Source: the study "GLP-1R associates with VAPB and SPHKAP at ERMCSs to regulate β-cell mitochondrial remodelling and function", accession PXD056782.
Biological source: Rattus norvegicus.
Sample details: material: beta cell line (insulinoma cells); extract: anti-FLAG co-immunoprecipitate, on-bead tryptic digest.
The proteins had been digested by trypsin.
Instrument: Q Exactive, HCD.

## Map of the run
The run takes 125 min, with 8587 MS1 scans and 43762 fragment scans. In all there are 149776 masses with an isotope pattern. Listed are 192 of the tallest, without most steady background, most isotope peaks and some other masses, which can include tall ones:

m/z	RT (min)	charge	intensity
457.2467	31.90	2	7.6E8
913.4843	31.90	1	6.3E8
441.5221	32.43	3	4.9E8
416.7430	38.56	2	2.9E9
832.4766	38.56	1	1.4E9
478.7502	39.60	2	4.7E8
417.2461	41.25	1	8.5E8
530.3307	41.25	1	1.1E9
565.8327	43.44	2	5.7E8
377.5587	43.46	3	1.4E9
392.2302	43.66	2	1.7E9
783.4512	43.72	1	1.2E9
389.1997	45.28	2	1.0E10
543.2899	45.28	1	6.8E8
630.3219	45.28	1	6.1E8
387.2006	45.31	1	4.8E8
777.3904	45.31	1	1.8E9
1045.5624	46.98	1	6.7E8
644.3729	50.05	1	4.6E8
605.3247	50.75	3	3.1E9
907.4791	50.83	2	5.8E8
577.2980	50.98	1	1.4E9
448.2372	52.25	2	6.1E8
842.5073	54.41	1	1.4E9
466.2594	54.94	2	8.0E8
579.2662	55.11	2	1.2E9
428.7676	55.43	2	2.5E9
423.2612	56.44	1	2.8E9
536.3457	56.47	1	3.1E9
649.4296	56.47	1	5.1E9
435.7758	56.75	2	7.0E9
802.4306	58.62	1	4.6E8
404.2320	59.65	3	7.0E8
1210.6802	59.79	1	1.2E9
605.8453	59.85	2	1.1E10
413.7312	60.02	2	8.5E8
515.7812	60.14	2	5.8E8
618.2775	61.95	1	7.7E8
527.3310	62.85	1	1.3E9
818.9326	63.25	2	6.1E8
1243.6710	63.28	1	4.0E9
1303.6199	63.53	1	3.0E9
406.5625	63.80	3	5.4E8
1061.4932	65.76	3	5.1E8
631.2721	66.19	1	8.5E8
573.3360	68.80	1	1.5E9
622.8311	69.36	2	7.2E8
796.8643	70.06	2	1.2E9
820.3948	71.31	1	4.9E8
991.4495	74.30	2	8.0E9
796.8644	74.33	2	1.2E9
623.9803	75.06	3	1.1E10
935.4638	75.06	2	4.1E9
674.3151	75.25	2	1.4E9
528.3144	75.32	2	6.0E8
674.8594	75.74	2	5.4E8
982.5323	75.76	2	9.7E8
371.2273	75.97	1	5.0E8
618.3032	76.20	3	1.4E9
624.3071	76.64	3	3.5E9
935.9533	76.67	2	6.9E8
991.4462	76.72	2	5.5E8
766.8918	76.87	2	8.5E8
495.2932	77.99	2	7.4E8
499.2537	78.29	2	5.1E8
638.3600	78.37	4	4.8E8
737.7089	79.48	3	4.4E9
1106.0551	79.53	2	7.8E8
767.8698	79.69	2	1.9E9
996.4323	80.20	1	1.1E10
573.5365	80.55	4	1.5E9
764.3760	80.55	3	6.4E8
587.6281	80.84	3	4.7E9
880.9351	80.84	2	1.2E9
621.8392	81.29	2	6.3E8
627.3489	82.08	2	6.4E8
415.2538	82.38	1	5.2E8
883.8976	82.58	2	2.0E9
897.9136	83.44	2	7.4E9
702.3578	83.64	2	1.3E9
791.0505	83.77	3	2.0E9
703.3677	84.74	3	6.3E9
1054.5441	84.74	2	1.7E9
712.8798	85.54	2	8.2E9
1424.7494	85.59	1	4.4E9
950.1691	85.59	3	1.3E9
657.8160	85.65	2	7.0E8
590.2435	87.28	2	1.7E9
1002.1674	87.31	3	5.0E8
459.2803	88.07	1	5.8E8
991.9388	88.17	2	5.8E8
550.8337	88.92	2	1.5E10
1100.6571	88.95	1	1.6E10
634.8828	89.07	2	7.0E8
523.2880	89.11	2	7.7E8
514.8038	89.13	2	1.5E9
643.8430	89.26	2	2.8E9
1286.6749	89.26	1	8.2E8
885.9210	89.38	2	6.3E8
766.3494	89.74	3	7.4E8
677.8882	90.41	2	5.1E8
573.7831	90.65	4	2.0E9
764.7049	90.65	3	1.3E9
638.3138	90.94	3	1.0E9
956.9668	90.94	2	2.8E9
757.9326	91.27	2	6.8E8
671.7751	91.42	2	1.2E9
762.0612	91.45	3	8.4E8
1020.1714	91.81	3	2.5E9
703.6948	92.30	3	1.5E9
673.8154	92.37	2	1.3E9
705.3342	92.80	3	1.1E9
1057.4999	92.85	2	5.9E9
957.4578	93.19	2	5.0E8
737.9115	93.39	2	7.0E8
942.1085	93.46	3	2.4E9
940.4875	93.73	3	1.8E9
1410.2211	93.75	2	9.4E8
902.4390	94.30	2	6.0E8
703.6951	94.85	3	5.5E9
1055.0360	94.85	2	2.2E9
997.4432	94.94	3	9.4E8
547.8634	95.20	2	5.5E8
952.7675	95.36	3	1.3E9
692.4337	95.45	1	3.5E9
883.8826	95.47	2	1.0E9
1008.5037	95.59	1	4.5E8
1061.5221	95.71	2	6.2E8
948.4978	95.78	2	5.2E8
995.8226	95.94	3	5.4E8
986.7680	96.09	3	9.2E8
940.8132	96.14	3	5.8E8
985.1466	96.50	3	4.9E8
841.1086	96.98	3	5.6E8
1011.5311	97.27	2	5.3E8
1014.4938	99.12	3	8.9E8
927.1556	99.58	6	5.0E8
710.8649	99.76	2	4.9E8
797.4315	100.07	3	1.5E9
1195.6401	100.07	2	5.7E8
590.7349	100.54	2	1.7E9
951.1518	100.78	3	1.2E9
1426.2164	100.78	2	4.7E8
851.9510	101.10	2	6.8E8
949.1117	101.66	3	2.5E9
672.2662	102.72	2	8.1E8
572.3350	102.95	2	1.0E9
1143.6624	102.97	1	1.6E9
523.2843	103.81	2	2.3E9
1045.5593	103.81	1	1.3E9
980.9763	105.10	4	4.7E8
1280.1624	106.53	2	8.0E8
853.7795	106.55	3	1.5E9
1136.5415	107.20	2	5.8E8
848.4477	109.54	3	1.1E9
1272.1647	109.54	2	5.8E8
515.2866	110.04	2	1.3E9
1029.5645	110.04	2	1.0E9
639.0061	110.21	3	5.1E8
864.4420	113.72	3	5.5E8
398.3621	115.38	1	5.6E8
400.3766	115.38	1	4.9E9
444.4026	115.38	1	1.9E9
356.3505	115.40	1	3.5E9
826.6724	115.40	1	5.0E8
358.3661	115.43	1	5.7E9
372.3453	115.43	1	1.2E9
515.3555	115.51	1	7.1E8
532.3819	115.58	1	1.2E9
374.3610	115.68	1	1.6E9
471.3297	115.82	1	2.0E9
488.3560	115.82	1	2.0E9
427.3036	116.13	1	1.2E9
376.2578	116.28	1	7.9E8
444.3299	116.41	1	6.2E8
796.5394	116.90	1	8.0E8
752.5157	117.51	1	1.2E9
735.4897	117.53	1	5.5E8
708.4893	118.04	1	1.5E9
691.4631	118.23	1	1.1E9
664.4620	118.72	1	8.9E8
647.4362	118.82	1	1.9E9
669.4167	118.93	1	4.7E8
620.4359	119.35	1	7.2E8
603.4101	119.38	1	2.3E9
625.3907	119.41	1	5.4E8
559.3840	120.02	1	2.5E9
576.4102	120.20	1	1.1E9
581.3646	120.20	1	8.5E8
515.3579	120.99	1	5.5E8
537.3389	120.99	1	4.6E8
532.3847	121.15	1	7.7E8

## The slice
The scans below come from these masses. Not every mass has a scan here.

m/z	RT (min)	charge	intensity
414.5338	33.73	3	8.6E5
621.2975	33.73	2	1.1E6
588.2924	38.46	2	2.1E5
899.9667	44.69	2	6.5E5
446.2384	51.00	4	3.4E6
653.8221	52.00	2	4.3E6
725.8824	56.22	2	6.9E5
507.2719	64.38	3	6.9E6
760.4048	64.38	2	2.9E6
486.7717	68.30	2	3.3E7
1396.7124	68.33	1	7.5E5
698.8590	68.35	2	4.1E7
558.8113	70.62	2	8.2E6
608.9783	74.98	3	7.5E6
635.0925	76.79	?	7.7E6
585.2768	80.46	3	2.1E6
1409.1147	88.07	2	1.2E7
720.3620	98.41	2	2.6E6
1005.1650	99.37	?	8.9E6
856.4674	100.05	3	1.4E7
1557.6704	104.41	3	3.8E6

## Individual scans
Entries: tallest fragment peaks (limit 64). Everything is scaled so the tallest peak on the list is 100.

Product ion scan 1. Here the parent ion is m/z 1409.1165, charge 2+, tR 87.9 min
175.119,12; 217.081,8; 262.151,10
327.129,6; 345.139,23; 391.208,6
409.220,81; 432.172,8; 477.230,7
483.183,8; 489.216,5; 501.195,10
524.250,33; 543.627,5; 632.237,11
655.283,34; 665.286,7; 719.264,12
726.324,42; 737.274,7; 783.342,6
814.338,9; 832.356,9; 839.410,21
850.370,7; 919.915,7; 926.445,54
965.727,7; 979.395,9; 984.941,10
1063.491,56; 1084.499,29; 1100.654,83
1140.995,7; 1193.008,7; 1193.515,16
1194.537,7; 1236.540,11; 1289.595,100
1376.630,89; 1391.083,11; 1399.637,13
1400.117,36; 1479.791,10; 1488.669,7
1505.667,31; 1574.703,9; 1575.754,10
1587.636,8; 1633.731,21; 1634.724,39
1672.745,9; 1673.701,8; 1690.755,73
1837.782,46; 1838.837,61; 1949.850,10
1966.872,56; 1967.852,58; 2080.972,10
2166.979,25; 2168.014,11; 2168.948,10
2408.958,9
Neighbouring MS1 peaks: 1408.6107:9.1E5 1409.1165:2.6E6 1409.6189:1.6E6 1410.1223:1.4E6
Labelled peaks: 175.119 -> y1, 262.151 -> y2, 409.220 -> y3, 524.250 -> y4, 655.283 -> y5, 726.324 -> y6, 839.410 -> y7, 926.445 -> y8, 1063.491 -> y9, 1289.595 -> y11, 1376.630 -> y12, 1505.667 -> y13, 1633.731 -> y14, 1690.755 -> y15, 1966.872 -> y17, 2166.979 -> y19, 1193.008 -> y21++, 1236.540 -> y22++, 217.081 -> b2, 345.139 -> b3, 432.172 -> b4, 737.274 -> b7, 850.370 -> b8, 979.395 -> b9, 391.208 -> y3-H2O, 1672.745 -> y15-H2O, 1673.701 -> y15-NH3, 1949.850 -> y17-NH3, 1140.995 -> y20-NH3++, 327.129 -> b3-H2O, 501.195 -> b5-H2O, 632.237 -> b6-H2O, 719.264 -> b7-H2O, 832.356 -> b8-H2O, 1400.117 -> parent-NH3++, 1193.515 -> y21++ 13C, 1634.724 -> y14 13C
Likeliest peptide: SEQSSMSIEFGQESPEHSLAMDFSR picked at isotope +1
Posterior probability: 99%

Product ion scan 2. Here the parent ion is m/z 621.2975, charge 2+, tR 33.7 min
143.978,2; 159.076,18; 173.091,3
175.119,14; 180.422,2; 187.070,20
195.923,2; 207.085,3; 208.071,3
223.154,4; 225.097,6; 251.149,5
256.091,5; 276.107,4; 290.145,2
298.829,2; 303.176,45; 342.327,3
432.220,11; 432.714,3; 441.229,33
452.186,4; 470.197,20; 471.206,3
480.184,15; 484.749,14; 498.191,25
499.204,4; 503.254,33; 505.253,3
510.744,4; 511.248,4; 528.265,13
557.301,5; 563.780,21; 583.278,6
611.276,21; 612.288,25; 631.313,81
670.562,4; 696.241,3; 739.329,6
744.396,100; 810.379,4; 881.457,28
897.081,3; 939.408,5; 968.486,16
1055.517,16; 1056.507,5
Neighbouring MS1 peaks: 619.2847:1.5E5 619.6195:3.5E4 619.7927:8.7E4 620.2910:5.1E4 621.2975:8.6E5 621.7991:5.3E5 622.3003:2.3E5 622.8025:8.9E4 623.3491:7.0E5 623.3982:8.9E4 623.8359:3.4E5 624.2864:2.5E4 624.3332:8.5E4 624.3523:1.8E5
Labelled peaks: 175.119 -> y1, 303.176 -> y2, 432.220 -> y3, 503.254 -> y4, 631.313 -> y5, 744.396 -> y6, 881.457 -> y7, 441.229 -> y7++, 968.486 -> y8, 484.749 -> y8++, 1055.517 -> y9, 528.265 -> y9++, 563.780 -> y10++, 187.070 -> b2, 498.191 -> b5, 611.276 -> b6, 739.329 -> b7, 939.408 -> b9, 432.714 -> y7-NH3++, 256.091 -> b3-H2O, 480.184 -> b5-H2O, 159.076 -> a2, 470.197 -> a5, 583.278 -> a6, 612.288 -> parent-H2O++, 207.085 -> internal SH-H2O, 223.154 -> internal HL-CO, 225.097 -> internal SH, 251.149 -> internal HL
Likeliest peptide: DASSHLQAEQR
Posterior probability: 99%

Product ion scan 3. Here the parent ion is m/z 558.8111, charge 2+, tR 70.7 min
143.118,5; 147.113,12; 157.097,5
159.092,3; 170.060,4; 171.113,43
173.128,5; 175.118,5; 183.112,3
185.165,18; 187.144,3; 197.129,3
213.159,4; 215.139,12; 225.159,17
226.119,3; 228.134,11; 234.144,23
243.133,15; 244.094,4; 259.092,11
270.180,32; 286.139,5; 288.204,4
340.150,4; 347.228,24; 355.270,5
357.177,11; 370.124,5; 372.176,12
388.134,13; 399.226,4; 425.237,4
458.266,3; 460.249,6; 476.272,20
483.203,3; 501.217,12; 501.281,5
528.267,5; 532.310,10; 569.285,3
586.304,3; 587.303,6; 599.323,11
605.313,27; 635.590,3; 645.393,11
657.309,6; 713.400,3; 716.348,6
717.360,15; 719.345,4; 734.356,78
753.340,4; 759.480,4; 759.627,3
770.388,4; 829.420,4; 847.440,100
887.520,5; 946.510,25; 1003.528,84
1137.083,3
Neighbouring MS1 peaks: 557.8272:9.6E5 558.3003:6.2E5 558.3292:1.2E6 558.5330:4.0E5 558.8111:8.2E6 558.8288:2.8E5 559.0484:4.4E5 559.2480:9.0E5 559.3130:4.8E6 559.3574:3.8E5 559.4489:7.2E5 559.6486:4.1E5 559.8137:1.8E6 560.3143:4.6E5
Labelled peaks: 147.113 -> y1, 234.144 -> y2, 347.228 -> y3, 476.272 -> y4, 605.313 -> y5, 734.356 -> y6, 847.440 -> y7, 946.510 -> y8, 1003.528 -> y9, 171.113 -> b2, 270.180 -> b3, 770.388 -> b7, 587.303 -> y5-H2O, 716.348 -> y6-H2O, 143.118 -> a2, 157.097 -> internal GV, 185.165 -> internal VL-CO, 213.159 -> internal VL, 215.139 -> internal LE-CO, 243.133 -> internal LE, 259.092 -> internal EE, 370.124 -> internal EEE-H2O, 372.176 -> internal LEE, 388.134 -> internal EEE, 399.226 -> internal GVLE, 501.217 -> internal LEEE
Likeliest peptide: IGVLEEELSK
Posterior probability: 99%

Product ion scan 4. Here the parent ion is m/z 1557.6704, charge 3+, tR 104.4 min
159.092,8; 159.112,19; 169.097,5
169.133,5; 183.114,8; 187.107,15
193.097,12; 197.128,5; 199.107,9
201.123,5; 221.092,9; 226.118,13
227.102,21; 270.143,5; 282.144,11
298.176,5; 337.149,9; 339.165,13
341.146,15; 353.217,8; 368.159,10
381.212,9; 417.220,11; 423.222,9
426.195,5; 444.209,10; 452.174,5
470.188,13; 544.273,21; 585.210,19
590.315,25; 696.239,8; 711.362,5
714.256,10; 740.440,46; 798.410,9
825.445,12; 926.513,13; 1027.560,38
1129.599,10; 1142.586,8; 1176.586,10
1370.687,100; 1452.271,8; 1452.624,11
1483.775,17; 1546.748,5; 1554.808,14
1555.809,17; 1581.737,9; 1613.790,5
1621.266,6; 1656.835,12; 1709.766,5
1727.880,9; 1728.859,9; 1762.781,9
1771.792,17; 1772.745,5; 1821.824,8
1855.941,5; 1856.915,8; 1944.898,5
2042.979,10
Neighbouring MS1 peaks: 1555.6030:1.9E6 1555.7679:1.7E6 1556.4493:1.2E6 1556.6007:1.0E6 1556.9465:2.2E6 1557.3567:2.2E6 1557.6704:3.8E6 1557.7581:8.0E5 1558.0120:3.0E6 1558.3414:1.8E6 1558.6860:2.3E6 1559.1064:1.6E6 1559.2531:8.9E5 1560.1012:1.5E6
Labelled peaks: 417.220 -> y3, 740.440 -> y6, 926.513 -> y7, 1027.560 -> y8, 1142.586 -> y9, 1370.687 -> y11, 1483.775 -> y12, 1554.808 -> y13, 1855.941 -> y16, 187.107 -> b2, 1762.781 -> y30-NH3++, 169.097 -> b2-H2O, 159.112 -> a2, 159.092 -> immonium W, 1555.809 -> y13 13C
Likeliest peptide: SVEPQ[Deamidated]DEDEVEGDMLEDEEEEGHWEATALPMDTWPLLQNR picked at isotope +1
Posterior probability: 55%
Not ruled out: SVEPQDEDEVEGDMLEDEEEEGHWEATALPMDTWPLLQNR picked at isotope +2 (30%)
Either deamidation, or the instrument picked a heavier isotope.

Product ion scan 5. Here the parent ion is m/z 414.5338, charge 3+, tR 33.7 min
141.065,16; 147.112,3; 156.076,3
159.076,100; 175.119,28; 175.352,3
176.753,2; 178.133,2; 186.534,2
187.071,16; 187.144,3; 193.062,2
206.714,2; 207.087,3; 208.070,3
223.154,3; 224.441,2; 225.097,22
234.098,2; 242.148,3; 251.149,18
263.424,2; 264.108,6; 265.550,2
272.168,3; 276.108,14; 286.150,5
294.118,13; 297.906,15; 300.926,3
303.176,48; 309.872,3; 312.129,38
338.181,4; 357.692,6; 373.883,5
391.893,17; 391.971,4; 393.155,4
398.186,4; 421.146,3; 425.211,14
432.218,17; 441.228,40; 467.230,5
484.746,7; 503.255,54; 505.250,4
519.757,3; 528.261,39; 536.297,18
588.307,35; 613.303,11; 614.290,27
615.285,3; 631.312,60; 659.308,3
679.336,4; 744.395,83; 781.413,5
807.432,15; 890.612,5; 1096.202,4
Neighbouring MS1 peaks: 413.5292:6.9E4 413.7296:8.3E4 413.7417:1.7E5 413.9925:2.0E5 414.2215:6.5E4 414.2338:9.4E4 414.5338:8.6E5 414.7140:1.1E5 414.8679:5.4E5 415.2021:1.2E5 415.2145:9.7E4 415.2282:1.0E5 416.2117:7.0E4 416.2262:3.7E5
Same neutral mass as scan 2, in a different charge state and at about the same time. Recurring here: that scan's y2, y3, y4, y5, y6, y7++, y8++ and y9++.
Labelled peaks: 175.119 -> y1, 303.176 -> y2, 432.218 -> y3, 503.255 -> y4, 631.312 -> y5, 744.395 -> y6, 441.228 -> y7++, 484.746 -> y8++, 528.261 -> y9++, 187.071 -> b2, 286.150 -> y2-NH3, 613.303 -> y5-H2O, 614.290 -> y5-NH3, 159.076 -> a2, 207.087 -> internal SH-H2O, 223.154 -> internal HL-CO, 225.097 -> internal SH, 242.148 -> internal LQ, 251.149 -> internal HL, 294.118 -> internal SSH-H2O, 312.129 -> internal SSH, 338.181 -> internal SHL, 425.211 -> internal SSHL
Likeliest peptide: DASSHLQAEQR
Posterior probability: 99%

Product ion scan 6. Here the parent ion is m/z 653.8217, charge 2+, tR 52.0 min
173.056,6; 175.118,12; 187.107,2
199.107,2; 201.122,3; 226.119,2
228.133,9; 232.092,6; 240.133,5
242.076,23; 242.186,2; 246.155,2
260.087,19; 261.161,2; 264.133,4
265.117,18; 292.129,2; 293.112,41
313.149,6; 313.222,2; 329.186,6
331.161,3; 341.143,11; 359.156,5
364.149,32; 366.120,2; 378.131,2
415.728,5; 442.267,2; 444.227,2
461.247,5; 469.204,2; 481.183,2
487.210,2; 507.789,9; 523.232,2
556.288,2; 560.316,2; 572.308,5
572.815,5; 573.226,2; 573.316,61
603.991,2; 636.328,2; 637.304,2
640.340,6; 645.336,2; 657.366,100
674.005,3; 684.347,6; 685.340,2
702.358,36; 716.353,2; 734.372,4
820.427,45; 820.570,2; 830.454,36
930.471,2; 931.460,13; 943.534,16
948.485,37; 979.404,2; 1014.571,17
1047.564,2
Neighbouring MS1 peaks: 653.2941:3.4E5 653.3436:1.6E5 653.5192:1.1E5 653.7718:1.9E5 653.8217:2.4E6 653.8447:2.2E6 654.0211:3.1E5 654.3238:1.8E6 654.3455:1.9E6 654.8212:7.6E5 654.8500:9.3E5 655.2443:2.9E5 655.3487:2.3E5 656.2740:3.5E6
Labelled peaks: 175.118 -> y1, 246.155 -> y2, 461.247 -> y4, 560.316 -> y5, 657.366 -> y6, 329.186 -> y6++, 820.427 -> y7, 948.485 -> y8, 1047.564 -> y9, 173.056 -> b2, 260.087 -> b3, 359.156 -> b4, 487.210 -> b5, 640.340 -> y6-NH3, 930.471 -> y8-H2O, 931.460 -> y8-NH3, 242.076 -> b3-H2O, 341.143 -> b4-H2O, 469.204 -> b5-H2O, 232.092 -> a3, 331.161 -> a4, 187.107 -> internal SV, 228.133 -> internal VQ, 264.133 -> internal QY-CO, 292.129 -> internal QY
Likeliest peptide: DGSVQYPVSQAR
Posterior probability: 99%
Likely interfering peptide: YEALKEPMVAR, 2+, precursor 653.84. Ions: 293.112 -> b2, 364.149 -> b3, 573.316 -> y5, 702.358 -> y6, 734.372 -> b6, 830.454 -> y7, 943.534 -> y8, 1014.571 -> y9

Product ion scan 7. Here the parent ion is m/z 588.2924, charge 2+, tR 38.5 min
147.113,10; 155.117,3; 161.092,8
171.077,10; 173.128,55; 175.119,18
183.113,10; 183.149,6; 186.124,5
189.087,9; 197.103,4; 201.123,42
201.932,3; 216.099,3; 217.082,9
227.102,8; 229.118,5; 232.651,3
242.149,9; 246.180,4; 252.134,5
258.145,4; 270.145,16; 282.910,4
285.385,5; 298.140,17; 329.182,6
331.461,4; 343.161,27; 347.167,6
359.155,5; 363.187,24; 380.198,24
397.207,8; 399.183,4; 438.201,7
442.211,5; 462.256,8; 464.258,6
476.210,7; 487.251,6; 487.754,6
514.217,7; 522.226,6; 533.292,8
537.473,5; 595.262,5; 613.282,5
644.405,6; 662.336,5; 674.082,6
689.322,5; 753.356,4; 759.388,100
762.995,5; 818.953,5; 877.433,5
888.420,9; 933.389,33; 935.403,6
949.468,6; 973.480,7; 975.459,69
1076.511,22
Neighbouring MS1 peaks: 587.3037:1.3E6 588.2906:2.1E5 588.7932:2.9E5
Labelled peaks: 147.113 -> y1, 363.187 -> y3, 462.256 -> y4, 533.292 -> y5, 662.336 -> y6, 759.388 -> y7, 380.198 -> y7++, 975.459 -> y9, 1076.511 -> y10, 201.123 -> b2, 258.145 -> y2-H2O, 183.113 -> b2-H2O, 270.145 -> b3-H2O, 399.183 -> b4-H2O, 173.128 -> a2, 161.092 -> internal TS-CO, 171.077 -> internal TS-H2O, 189.087 -> internal TS, 217.082 -> internal SE, 227.102 -> internal EP, 298.140 -> internal PEA, 397.207 -> internal PEAV, 613.282 -> internal PEAVSE
Likeliest peptide: VTSEPEAVSEK
Posterior probability: 99%

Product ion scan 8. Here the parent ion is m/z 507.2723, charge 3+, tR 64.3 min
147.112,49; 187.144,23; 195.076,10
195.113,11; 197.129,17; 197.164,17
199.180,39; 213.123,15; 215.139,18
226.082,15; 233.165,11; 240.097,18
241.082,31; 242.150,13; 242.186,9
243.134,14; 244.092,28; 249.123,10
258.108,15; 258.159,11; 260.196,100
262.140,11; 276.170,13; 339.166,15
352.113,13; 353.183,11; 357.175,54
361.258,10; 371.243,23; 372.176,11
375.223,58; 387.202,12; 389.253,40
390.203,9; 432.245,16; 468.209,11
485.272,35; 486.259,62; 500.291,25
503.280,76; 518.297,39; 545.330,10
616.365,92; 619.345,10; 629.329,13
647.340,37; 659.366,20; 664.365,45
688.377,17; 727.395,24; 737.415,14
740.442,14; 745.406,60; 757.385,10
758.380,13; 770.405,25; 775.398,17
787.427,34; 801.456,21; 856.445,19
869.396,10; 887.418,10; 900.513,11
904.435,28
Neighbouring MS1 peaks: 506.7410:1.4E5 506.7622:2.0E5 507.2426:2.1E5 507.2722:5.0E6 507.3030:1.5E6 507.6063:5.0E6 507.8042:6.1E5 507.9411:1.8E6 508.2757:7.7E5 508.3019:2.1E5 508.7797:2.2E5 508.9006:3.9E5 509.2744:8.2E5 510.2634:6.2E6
Labelled peaks: 147.112 -> y1, 260.196 -> y2, 375.223 -> y3, 503.280 -> y4, 616.365 -> y5, 745.406 -> y6, 276.170 -> b2, 389.253 -> b3, 518.297 -> b4, 647.340 -> b5, 775.398 -> b6, 904.435 -> b7, 242.186 -> y2-H2O, 485.272 -> y4-H2O, 486.259 -> y4-NH3, 727.395 -> y6-H2O, 856.445 -> y7-NH3, 258.159 -> b2-H2O, 371.243 -> b3-H2O, 500.291 -> b4-H2O, 629.329 -> b5-H2O, 757.385 -> b6-H2O, 887.418 -> b7-NH3, 361.258 -> a3, 619.345 -> a5, 215.139 -> internal LE-CO, 240.097 -> internal EQ-H2O, 242.150 -> internal IQ, 243.134 -> internal LE, 244.092 -> internal QD, 258.108 -> internal EQ, 357.175 -> internal IQD, 372.176 -> internal LEE, 390.203 -> internal FLE
Likeliest peptide: KFLEEQEIQDLK
Posterior probability: 99%

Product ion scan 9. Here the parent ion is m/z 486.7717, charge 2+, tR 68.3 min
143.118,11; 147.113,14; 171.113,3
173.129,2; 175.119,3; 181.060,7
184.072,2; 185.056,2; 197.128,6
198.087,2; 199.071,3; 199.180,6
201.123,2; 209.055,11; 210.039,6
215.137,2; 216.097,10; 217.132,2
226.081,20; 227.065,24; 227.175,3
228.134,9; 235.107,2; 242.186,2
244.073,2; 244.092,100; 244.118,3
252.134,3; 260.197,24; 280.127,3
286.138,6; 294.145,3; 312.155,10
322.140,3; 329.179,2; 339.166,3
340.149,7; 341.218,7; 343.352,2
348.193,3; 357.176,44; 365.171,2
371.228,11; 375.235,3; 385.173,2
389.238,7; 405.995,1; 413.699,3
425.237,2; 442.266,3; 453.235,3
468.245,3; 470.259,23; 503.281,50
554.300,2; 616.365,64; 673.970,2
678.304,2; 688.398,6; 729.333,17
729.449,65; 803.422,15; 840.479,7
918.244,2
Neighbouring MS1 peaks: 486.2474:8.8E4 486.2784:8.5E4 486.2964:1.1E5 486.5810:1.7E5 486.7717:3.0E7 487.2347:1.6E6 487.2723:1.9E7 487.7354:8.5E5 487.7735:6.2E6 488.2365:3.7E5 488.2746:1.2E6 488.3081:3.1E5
Labelled peaks: 147.113 -> y1, 260.197 -> y2, 389.238 -> y3, 503.281 -> y4, 616.365 -> y5, 729.449 -> y6, 244.092 -> b2, 357.176 -> b3, 470.259 -> b4, 242.186 -> y2-H2O, 371.228 -> y3-H2O, 840.479 -> y7-NH3, 226.081 -> b2-H2O, 227.065 -> b2-NH3, 339.166 -> b3-H2O, 340.149 -> b3-NH3, 453.235 -> b4-NH3, 216.097 -> a2, 329.179 -> a3, 442.266 -> a4, 199.180 -> internal LI-CO, 227.175 -> internal LI, 228.134 -> internal IN, 341.218 -> internal LIN
Likeliest peptide: DQLINELK
Posterior probability: 99%

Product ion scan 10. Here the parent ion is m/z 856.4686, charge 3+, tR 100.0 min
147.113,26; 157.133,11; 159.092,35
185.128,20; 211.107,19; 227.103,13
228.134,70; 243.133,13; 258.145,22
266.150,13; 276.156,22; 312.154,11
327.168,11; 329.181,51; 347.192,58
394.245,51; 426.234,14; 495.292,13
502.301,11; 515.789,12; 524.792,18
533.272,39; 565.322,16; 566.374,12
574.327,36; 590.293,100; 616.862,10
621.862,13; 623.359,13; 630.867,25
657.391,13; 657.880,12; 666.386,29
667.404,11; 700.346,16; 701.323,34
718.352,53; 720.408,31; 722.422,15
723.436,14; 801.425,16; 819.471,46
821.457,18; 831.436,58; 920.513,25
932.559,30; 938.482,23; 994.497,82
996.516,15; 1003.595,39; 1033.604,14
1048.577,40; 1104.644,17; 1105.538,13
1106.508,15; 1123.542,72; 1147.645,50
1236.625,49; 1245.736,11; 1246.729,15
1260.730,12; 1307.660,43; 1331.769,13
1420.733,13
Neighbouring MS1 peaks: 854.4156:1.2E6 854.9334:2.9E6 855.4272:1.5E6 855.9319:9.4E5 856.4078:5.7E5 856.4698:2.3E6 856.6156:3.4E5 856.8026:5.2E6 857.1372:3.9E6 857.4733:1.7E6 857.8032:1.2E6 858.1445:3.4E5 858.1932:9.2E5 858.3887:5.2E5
Labelled peaks: 147.113 -> y1, 276.156 -> y2, 347.192 -> y3, 533.272 -> y4, 590.293 -> y5, 718.352 -> y6, 831.436 -> y7, 994.497 -> y8, 1123.542 -> y9, 1236.625 -> y10, 1307.660 -> y11, 1420.733 -> y12, 228.134 -> b2, 329.181 -> b3, 426.234 -> b4, 722.422 -> b7, 819.471 -> b8, 1048.577 -> b11, 524.792 -> b11++, 1147.645 -> b12, 574.327 -> b12++, 1260.730 -> b13, 630.867 -> b13++, 1331.769 -> b14, 666.386 -> b14++, 258.145 -> y2-H2O, 700.346 -> y6-H2O, 701.323 -> y6-NH3, 1105.538 -> y9-H2O, 1106.508 -> y9-NH3, 211.107 -> b2-NH3, 312.154 -> b3-NH3, 515.789 -> b11-H2O++, 565.322 -> b12-H2O++, 621.862 -> b13-H2O++, 157.133 -> internal LA-CO, 185.128 -> internal LA, 243.133 -> internal LE, 266.150 -> internal PPA, 327.168 -> internal QTP, 394.245 -> internal PPAK, 159.092 -> immonium W
Likeliest peptide: VQTPPAKPSAAVLALEYLQGWAEK
Posterior probability: 99%

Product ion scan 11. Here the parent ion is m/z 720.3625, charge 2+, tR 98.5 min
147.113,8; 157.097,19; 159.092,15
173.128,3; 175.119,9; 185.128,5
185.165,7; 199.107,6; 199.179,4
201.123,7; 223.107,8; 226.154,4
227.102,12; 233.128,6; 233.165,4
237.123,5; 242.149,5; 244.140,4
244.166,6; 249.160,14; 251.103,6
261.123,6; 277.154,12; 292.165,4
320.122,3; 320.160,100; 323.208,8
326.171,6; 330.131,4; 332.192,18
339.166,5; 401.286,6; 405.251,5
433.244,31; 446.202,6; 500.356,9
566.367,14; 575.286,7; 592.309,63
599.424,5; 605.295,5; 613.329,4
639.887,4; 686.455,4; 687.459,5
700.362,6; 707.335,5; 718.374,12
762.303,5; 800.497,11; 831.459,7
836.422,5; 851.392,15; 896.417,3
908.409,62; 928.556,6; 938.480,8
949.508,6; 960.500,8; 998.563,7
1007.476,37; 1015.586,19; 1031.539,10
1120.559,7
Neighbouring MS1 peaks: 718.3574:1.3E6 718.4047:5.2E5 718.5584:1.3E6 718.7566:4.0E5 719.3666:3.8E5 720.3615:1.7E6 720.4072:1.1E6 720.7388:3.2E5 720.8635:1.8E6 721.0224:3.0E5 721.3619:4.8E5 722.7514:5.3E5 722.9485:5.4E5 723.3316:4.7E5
Labelled peaks: 147.113 -> y1, 332.192 -> y3, 592.309 -> y5, 707.335 -> y6, 851.392 -> y8, 908.409 -> y9, 1007.476 -> y10, 1120.559 -> y11, 157.097 -> b1, 320.160 -> b2, 433.244 -> b3, 575.286 -> y5-NH3, 292.165 -> a2, 405.251 -> a3, 233.128 -> internal PY-CO, 249.160 -> internal YI-CO, 261.123 -> internal PY, 277.154 -> internal YI, 446.202 -> internal PYGQ
Likeliest peptide: [Carbamyl]-LYIVGGSDPYGQK
Posterior probability: 90%

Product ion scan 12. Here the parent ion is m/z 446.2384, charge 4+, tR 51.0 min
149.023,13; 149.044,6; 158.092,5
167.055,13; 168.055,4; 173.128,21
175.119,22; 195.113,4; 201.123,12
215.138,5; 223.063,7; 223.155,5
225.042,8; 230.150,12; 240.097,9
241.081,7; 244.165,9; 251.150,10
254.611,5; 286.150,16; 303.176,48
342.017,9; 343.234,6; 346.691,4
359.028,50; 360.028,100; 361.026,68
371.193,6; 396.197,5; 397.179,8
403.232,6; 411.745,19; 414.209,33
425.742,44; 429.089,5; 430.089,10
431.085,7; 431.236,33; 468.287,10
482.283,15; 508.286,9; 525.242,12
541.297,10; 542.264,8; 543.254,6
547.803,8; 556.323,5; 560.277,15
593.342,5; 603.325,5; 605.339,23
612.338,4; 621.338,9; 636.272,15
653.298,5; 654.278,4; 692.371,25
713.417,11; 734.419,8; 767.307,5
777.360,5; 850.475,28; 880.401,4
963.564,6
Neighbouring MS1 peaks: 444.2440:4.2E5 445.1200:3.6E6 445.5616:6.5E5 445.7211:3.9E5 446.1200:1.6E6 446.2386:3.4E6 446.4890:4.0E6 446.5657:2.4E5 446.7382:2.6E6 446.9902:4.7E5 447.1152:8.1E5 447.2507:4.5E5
Labelled peaks: 175.119 -> y1, 303.176 -> y2, 431.236 -> y3, 560.277 -> y4, 230.150 -> b2, 343.234 -> b3, 713.417 -> b6, 850.475 -> b7, 425.742 -> b7++, 963.564 -> b8, 482.283 -> b8++, 547.803 -> b9++, 158.092 -> y1-NH3, 286.150 -> y2-NH3, 414.209 -> y3-NH3, 542.264 -> y4-H2O, 543.254 -> y4-NH3, 603.325 -> b10-NH3++, 371.193 -> internal LEQ
Likeliest peptide: TKLEQLHIMQEQQR
Posterior probability: 99%

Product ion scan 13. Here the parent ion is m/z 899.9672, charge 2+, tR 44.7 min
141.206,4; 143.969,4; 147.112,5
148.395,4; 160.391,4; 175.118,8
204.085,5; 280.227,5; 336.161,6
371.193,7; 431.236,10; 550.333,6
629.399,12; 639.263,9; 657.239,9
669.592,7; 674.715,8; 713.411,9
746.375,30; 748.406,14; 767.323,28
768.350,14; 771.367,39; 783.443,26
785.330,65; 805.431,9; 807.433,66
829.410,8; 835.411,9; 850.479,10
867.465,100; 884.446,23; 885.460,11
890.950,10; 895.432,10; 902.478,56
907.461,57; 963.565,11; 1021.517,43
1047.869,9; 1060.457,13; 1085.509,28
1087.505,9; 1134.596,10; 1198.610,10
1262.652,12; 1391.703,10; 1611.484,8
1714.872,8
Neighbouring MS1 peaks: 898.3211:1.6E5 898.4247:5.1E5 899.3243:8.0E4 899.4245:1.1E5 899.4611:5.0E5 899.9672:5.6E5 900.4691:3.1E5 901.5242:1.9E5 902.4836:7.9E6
Labelled peaks: 175.118 -> y1, 431.236 -> y3, 1085.509 -> y8, 1198.610 -> y9, 713.411 -> b6, 850.479 -> b7, 963.565 -> b8, 1021.517 -> y8-CH4SO, 1134.596 -> y9-CH4SO, 1262.652 -> y10-CH4SO, 1391.703 -> y11-CH4SO, 867.465 -> parent-CH4SO++, 890.950 -> parent-NH3++
Likeliest peptide: TKLEQLHIM[Oxidation]QEQQR picked at isotope +1
Posterior probability: 60%

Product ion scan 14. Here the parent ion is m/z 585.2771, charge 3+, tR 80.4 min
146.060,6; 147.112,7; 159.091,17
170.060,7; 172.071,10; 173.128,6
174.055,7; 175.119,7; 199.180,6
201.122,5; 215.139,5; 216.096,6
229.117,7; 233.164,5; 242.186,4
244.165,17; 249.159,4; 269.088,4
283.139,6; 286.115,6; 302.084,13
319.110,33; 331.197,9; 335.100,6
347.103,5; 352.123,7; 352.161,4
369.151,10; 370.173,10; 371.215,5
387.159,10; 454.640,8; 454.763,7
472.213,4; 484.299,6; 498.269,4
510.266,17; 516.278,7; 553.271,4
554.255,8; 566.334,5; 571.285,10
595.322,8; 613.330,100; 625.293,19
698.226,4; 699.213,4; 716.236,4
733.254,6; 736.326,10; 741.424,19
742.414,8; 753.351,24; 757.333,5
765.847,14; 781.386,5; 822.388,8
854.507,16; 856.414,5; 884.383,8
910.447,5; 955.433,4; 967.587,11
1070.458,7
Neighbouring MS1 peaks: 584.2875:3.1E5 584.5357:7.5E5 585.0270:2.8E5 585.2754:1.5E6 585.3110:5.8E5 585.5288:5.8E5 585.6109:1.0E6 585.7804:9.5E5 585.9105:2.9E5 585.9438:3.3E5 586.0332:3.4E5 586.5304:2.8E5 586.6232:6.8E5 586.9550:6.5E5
Labelled peaks: 175.119 -> y1, 510.266 -> y4, 625.293 -> y5, 753.351 -> y6, 884.383 -> y7, 955.433 -> y8, 1070.458 -> y9, 472.213 -> b4, 571.285 -> b5, 736.326 -> y6-NH3, 553.271 -> b5-H2O, 554.255 -> b5-NH3, 781.386 -> b7-H2O
Likeliest peptide: QQSQVLDAMQDSFTR
Posterior probability: 99%

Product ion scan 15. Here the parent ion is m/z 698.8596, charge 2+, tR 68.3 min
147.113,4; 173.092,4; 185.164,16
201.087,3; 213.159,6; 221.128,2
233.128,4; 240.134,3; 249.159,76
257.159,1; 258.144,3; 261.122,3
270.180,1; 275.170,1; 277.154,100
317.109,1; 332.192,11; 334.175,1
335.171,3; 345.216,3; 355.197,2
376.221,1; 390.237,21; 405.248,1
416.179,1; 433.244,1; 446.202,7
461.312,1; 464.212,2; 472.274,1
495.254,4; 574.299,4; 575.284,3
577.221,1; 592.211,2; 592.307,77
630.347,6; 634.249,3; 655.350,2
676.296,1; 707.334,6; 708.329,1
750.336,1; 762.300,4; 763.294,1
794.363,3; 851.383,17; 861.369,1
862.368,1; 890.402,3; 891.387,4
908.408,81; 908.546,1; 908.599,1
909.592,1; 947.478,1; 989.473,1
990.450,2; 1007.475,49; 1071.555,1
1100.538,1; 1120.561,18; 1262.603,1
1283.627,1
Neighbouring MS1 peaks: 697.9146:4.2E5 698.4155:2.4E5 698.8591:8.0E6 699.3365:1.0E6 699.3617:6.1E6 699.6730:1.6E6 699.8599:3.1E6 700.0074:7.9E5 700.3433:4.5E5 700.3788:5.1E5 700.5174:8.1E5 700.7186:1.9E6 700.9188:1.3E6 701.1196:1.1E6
Compared with scan 11, this peptide measures about 43.01 Da lighter. Recurring here: scan 11's y1, y3, y5, y6, y8, y9, y10 and y11. Shifted by that mass: that scan's b2 to 277.154, b3 to 390.237.
Labelled peaks: 147.113 -> y1, 275.170 -> y2, 332.192 -> y3, 495.254 -> y4, 592.307 -> y5, 707.334 -> y6, 794.363 -> y7, 851.383 -> y8, 908.408 -> y9, 1007.475 -> y10, 1120.561 -> y11, 1283.627 -> y12, 277.154 -> b2, 390.237 -> b3, 257.159 -> y2-H2O, 258.144 -> y2-NH3, 575.284 -> y5-NH3, 890.402 -> y9-H2O, 891.387 -> y9-NH3, 989.473 -> y10-H2O, 990.450 -> y10-NH3, 249.159 -> a2, 185.164 -> internal IV-CO, 213.159 -> internal IV, 233.128 -> internal PY-CO, 261.122 -> internal PY, 270.180 -> internal IVG, 317.109 -> internal GGSD, 376.221 -> internal YIV, 433.244 -> internal YIVG, 446.202 -> internal PYGQ
Likeliest peptide: LYIVGGSDPYGQK
Posterior probability: 99%

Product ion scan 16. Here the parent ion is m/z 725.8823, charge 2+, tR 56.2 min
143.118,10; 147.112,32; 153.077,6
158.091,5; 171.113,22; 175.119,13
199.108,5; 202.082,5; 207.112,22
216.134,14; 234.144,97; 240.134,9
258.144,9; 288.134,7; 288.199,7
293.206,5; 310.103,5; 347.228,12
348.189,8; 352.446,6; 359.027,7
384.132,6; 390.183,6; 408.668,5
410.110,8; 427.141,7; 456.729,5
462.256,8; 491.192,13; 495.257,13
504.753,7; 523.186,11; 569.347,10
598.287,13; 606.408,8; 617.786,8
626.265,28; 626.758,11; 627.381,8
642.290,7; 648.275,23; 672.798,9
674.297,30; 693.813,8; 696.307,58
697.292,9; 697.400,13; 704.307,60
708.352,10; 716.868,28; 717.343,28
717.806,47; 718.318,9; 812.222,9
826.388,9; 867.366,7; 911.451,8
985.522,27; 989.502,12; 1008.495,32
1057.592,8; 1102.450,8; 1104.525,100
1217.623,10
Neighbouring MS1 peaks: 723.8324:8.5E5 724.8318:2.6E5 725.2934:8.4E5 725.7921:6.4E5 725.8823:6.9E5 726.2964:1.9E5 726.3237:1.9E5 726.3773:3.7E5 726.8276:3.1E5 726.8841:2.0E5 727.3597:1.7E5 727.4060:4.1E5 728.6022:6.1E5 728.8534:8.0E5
Labelled peaks: 147.112 -> y1, 234.144 -> y2, 347.228 -> y3, 462.256 -> y4, 569.347 -> b5, 697.400 -> b6, 989.502 -> b8, 495.257 -> b8++, 1104.525 -> b9, 1217.623 -> b10, 216.134 -> y2-H2O, 716.868 -> parent-H2O++
Likeliest peptide: RLEGIQYEDISK
Posterior probability: 98%

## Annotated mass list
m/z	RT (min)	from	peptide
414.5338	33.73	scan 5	DASSHLQAEQR
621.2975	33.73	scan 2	DASSHLQAEQR
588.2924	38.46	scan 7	VTSEPEAVSEK
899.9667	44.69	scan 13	TKLEQLHIM[Oxidation]QEQQR picked at isotope +1 (uncertain)
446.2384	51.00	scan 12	TKLEQLHIMQEQQR
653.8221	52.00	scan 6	DGSVQYPVSQAR
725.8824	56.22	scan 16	RLEGIQYEDISK
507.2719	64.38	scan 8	KFLEEQEIQDLK
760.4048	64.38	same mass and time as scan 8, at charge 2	KFLEEQEIQDLK
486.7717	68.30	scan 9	DQLINELK
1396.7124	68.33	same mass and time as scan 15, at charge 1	LYIVGGSDPYGQK
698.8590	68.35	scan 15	LYIVGGSDPYGQK
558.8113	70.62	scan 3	IGVLEEELSK
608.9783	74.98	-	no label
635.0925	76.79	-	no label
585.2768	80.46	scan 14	QQSQVLDAMQDSFTR
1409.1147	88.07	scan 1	SEQSSMSIEFGQESPEHSLAMDFSR picked at isotope +1
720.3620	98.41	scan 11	[Carbamyl]-LYIVGGSDPYGQK
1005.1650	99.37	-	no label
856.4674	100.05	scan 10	VQTPPAKPSAAVLALEYLQGWAEK
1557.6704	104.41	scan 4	SVEPQ[Deamidated]DEDEVEGDMLEDEEEEGHWEATALPMDTWPLLQNR picked at isotope +1 (uncertain)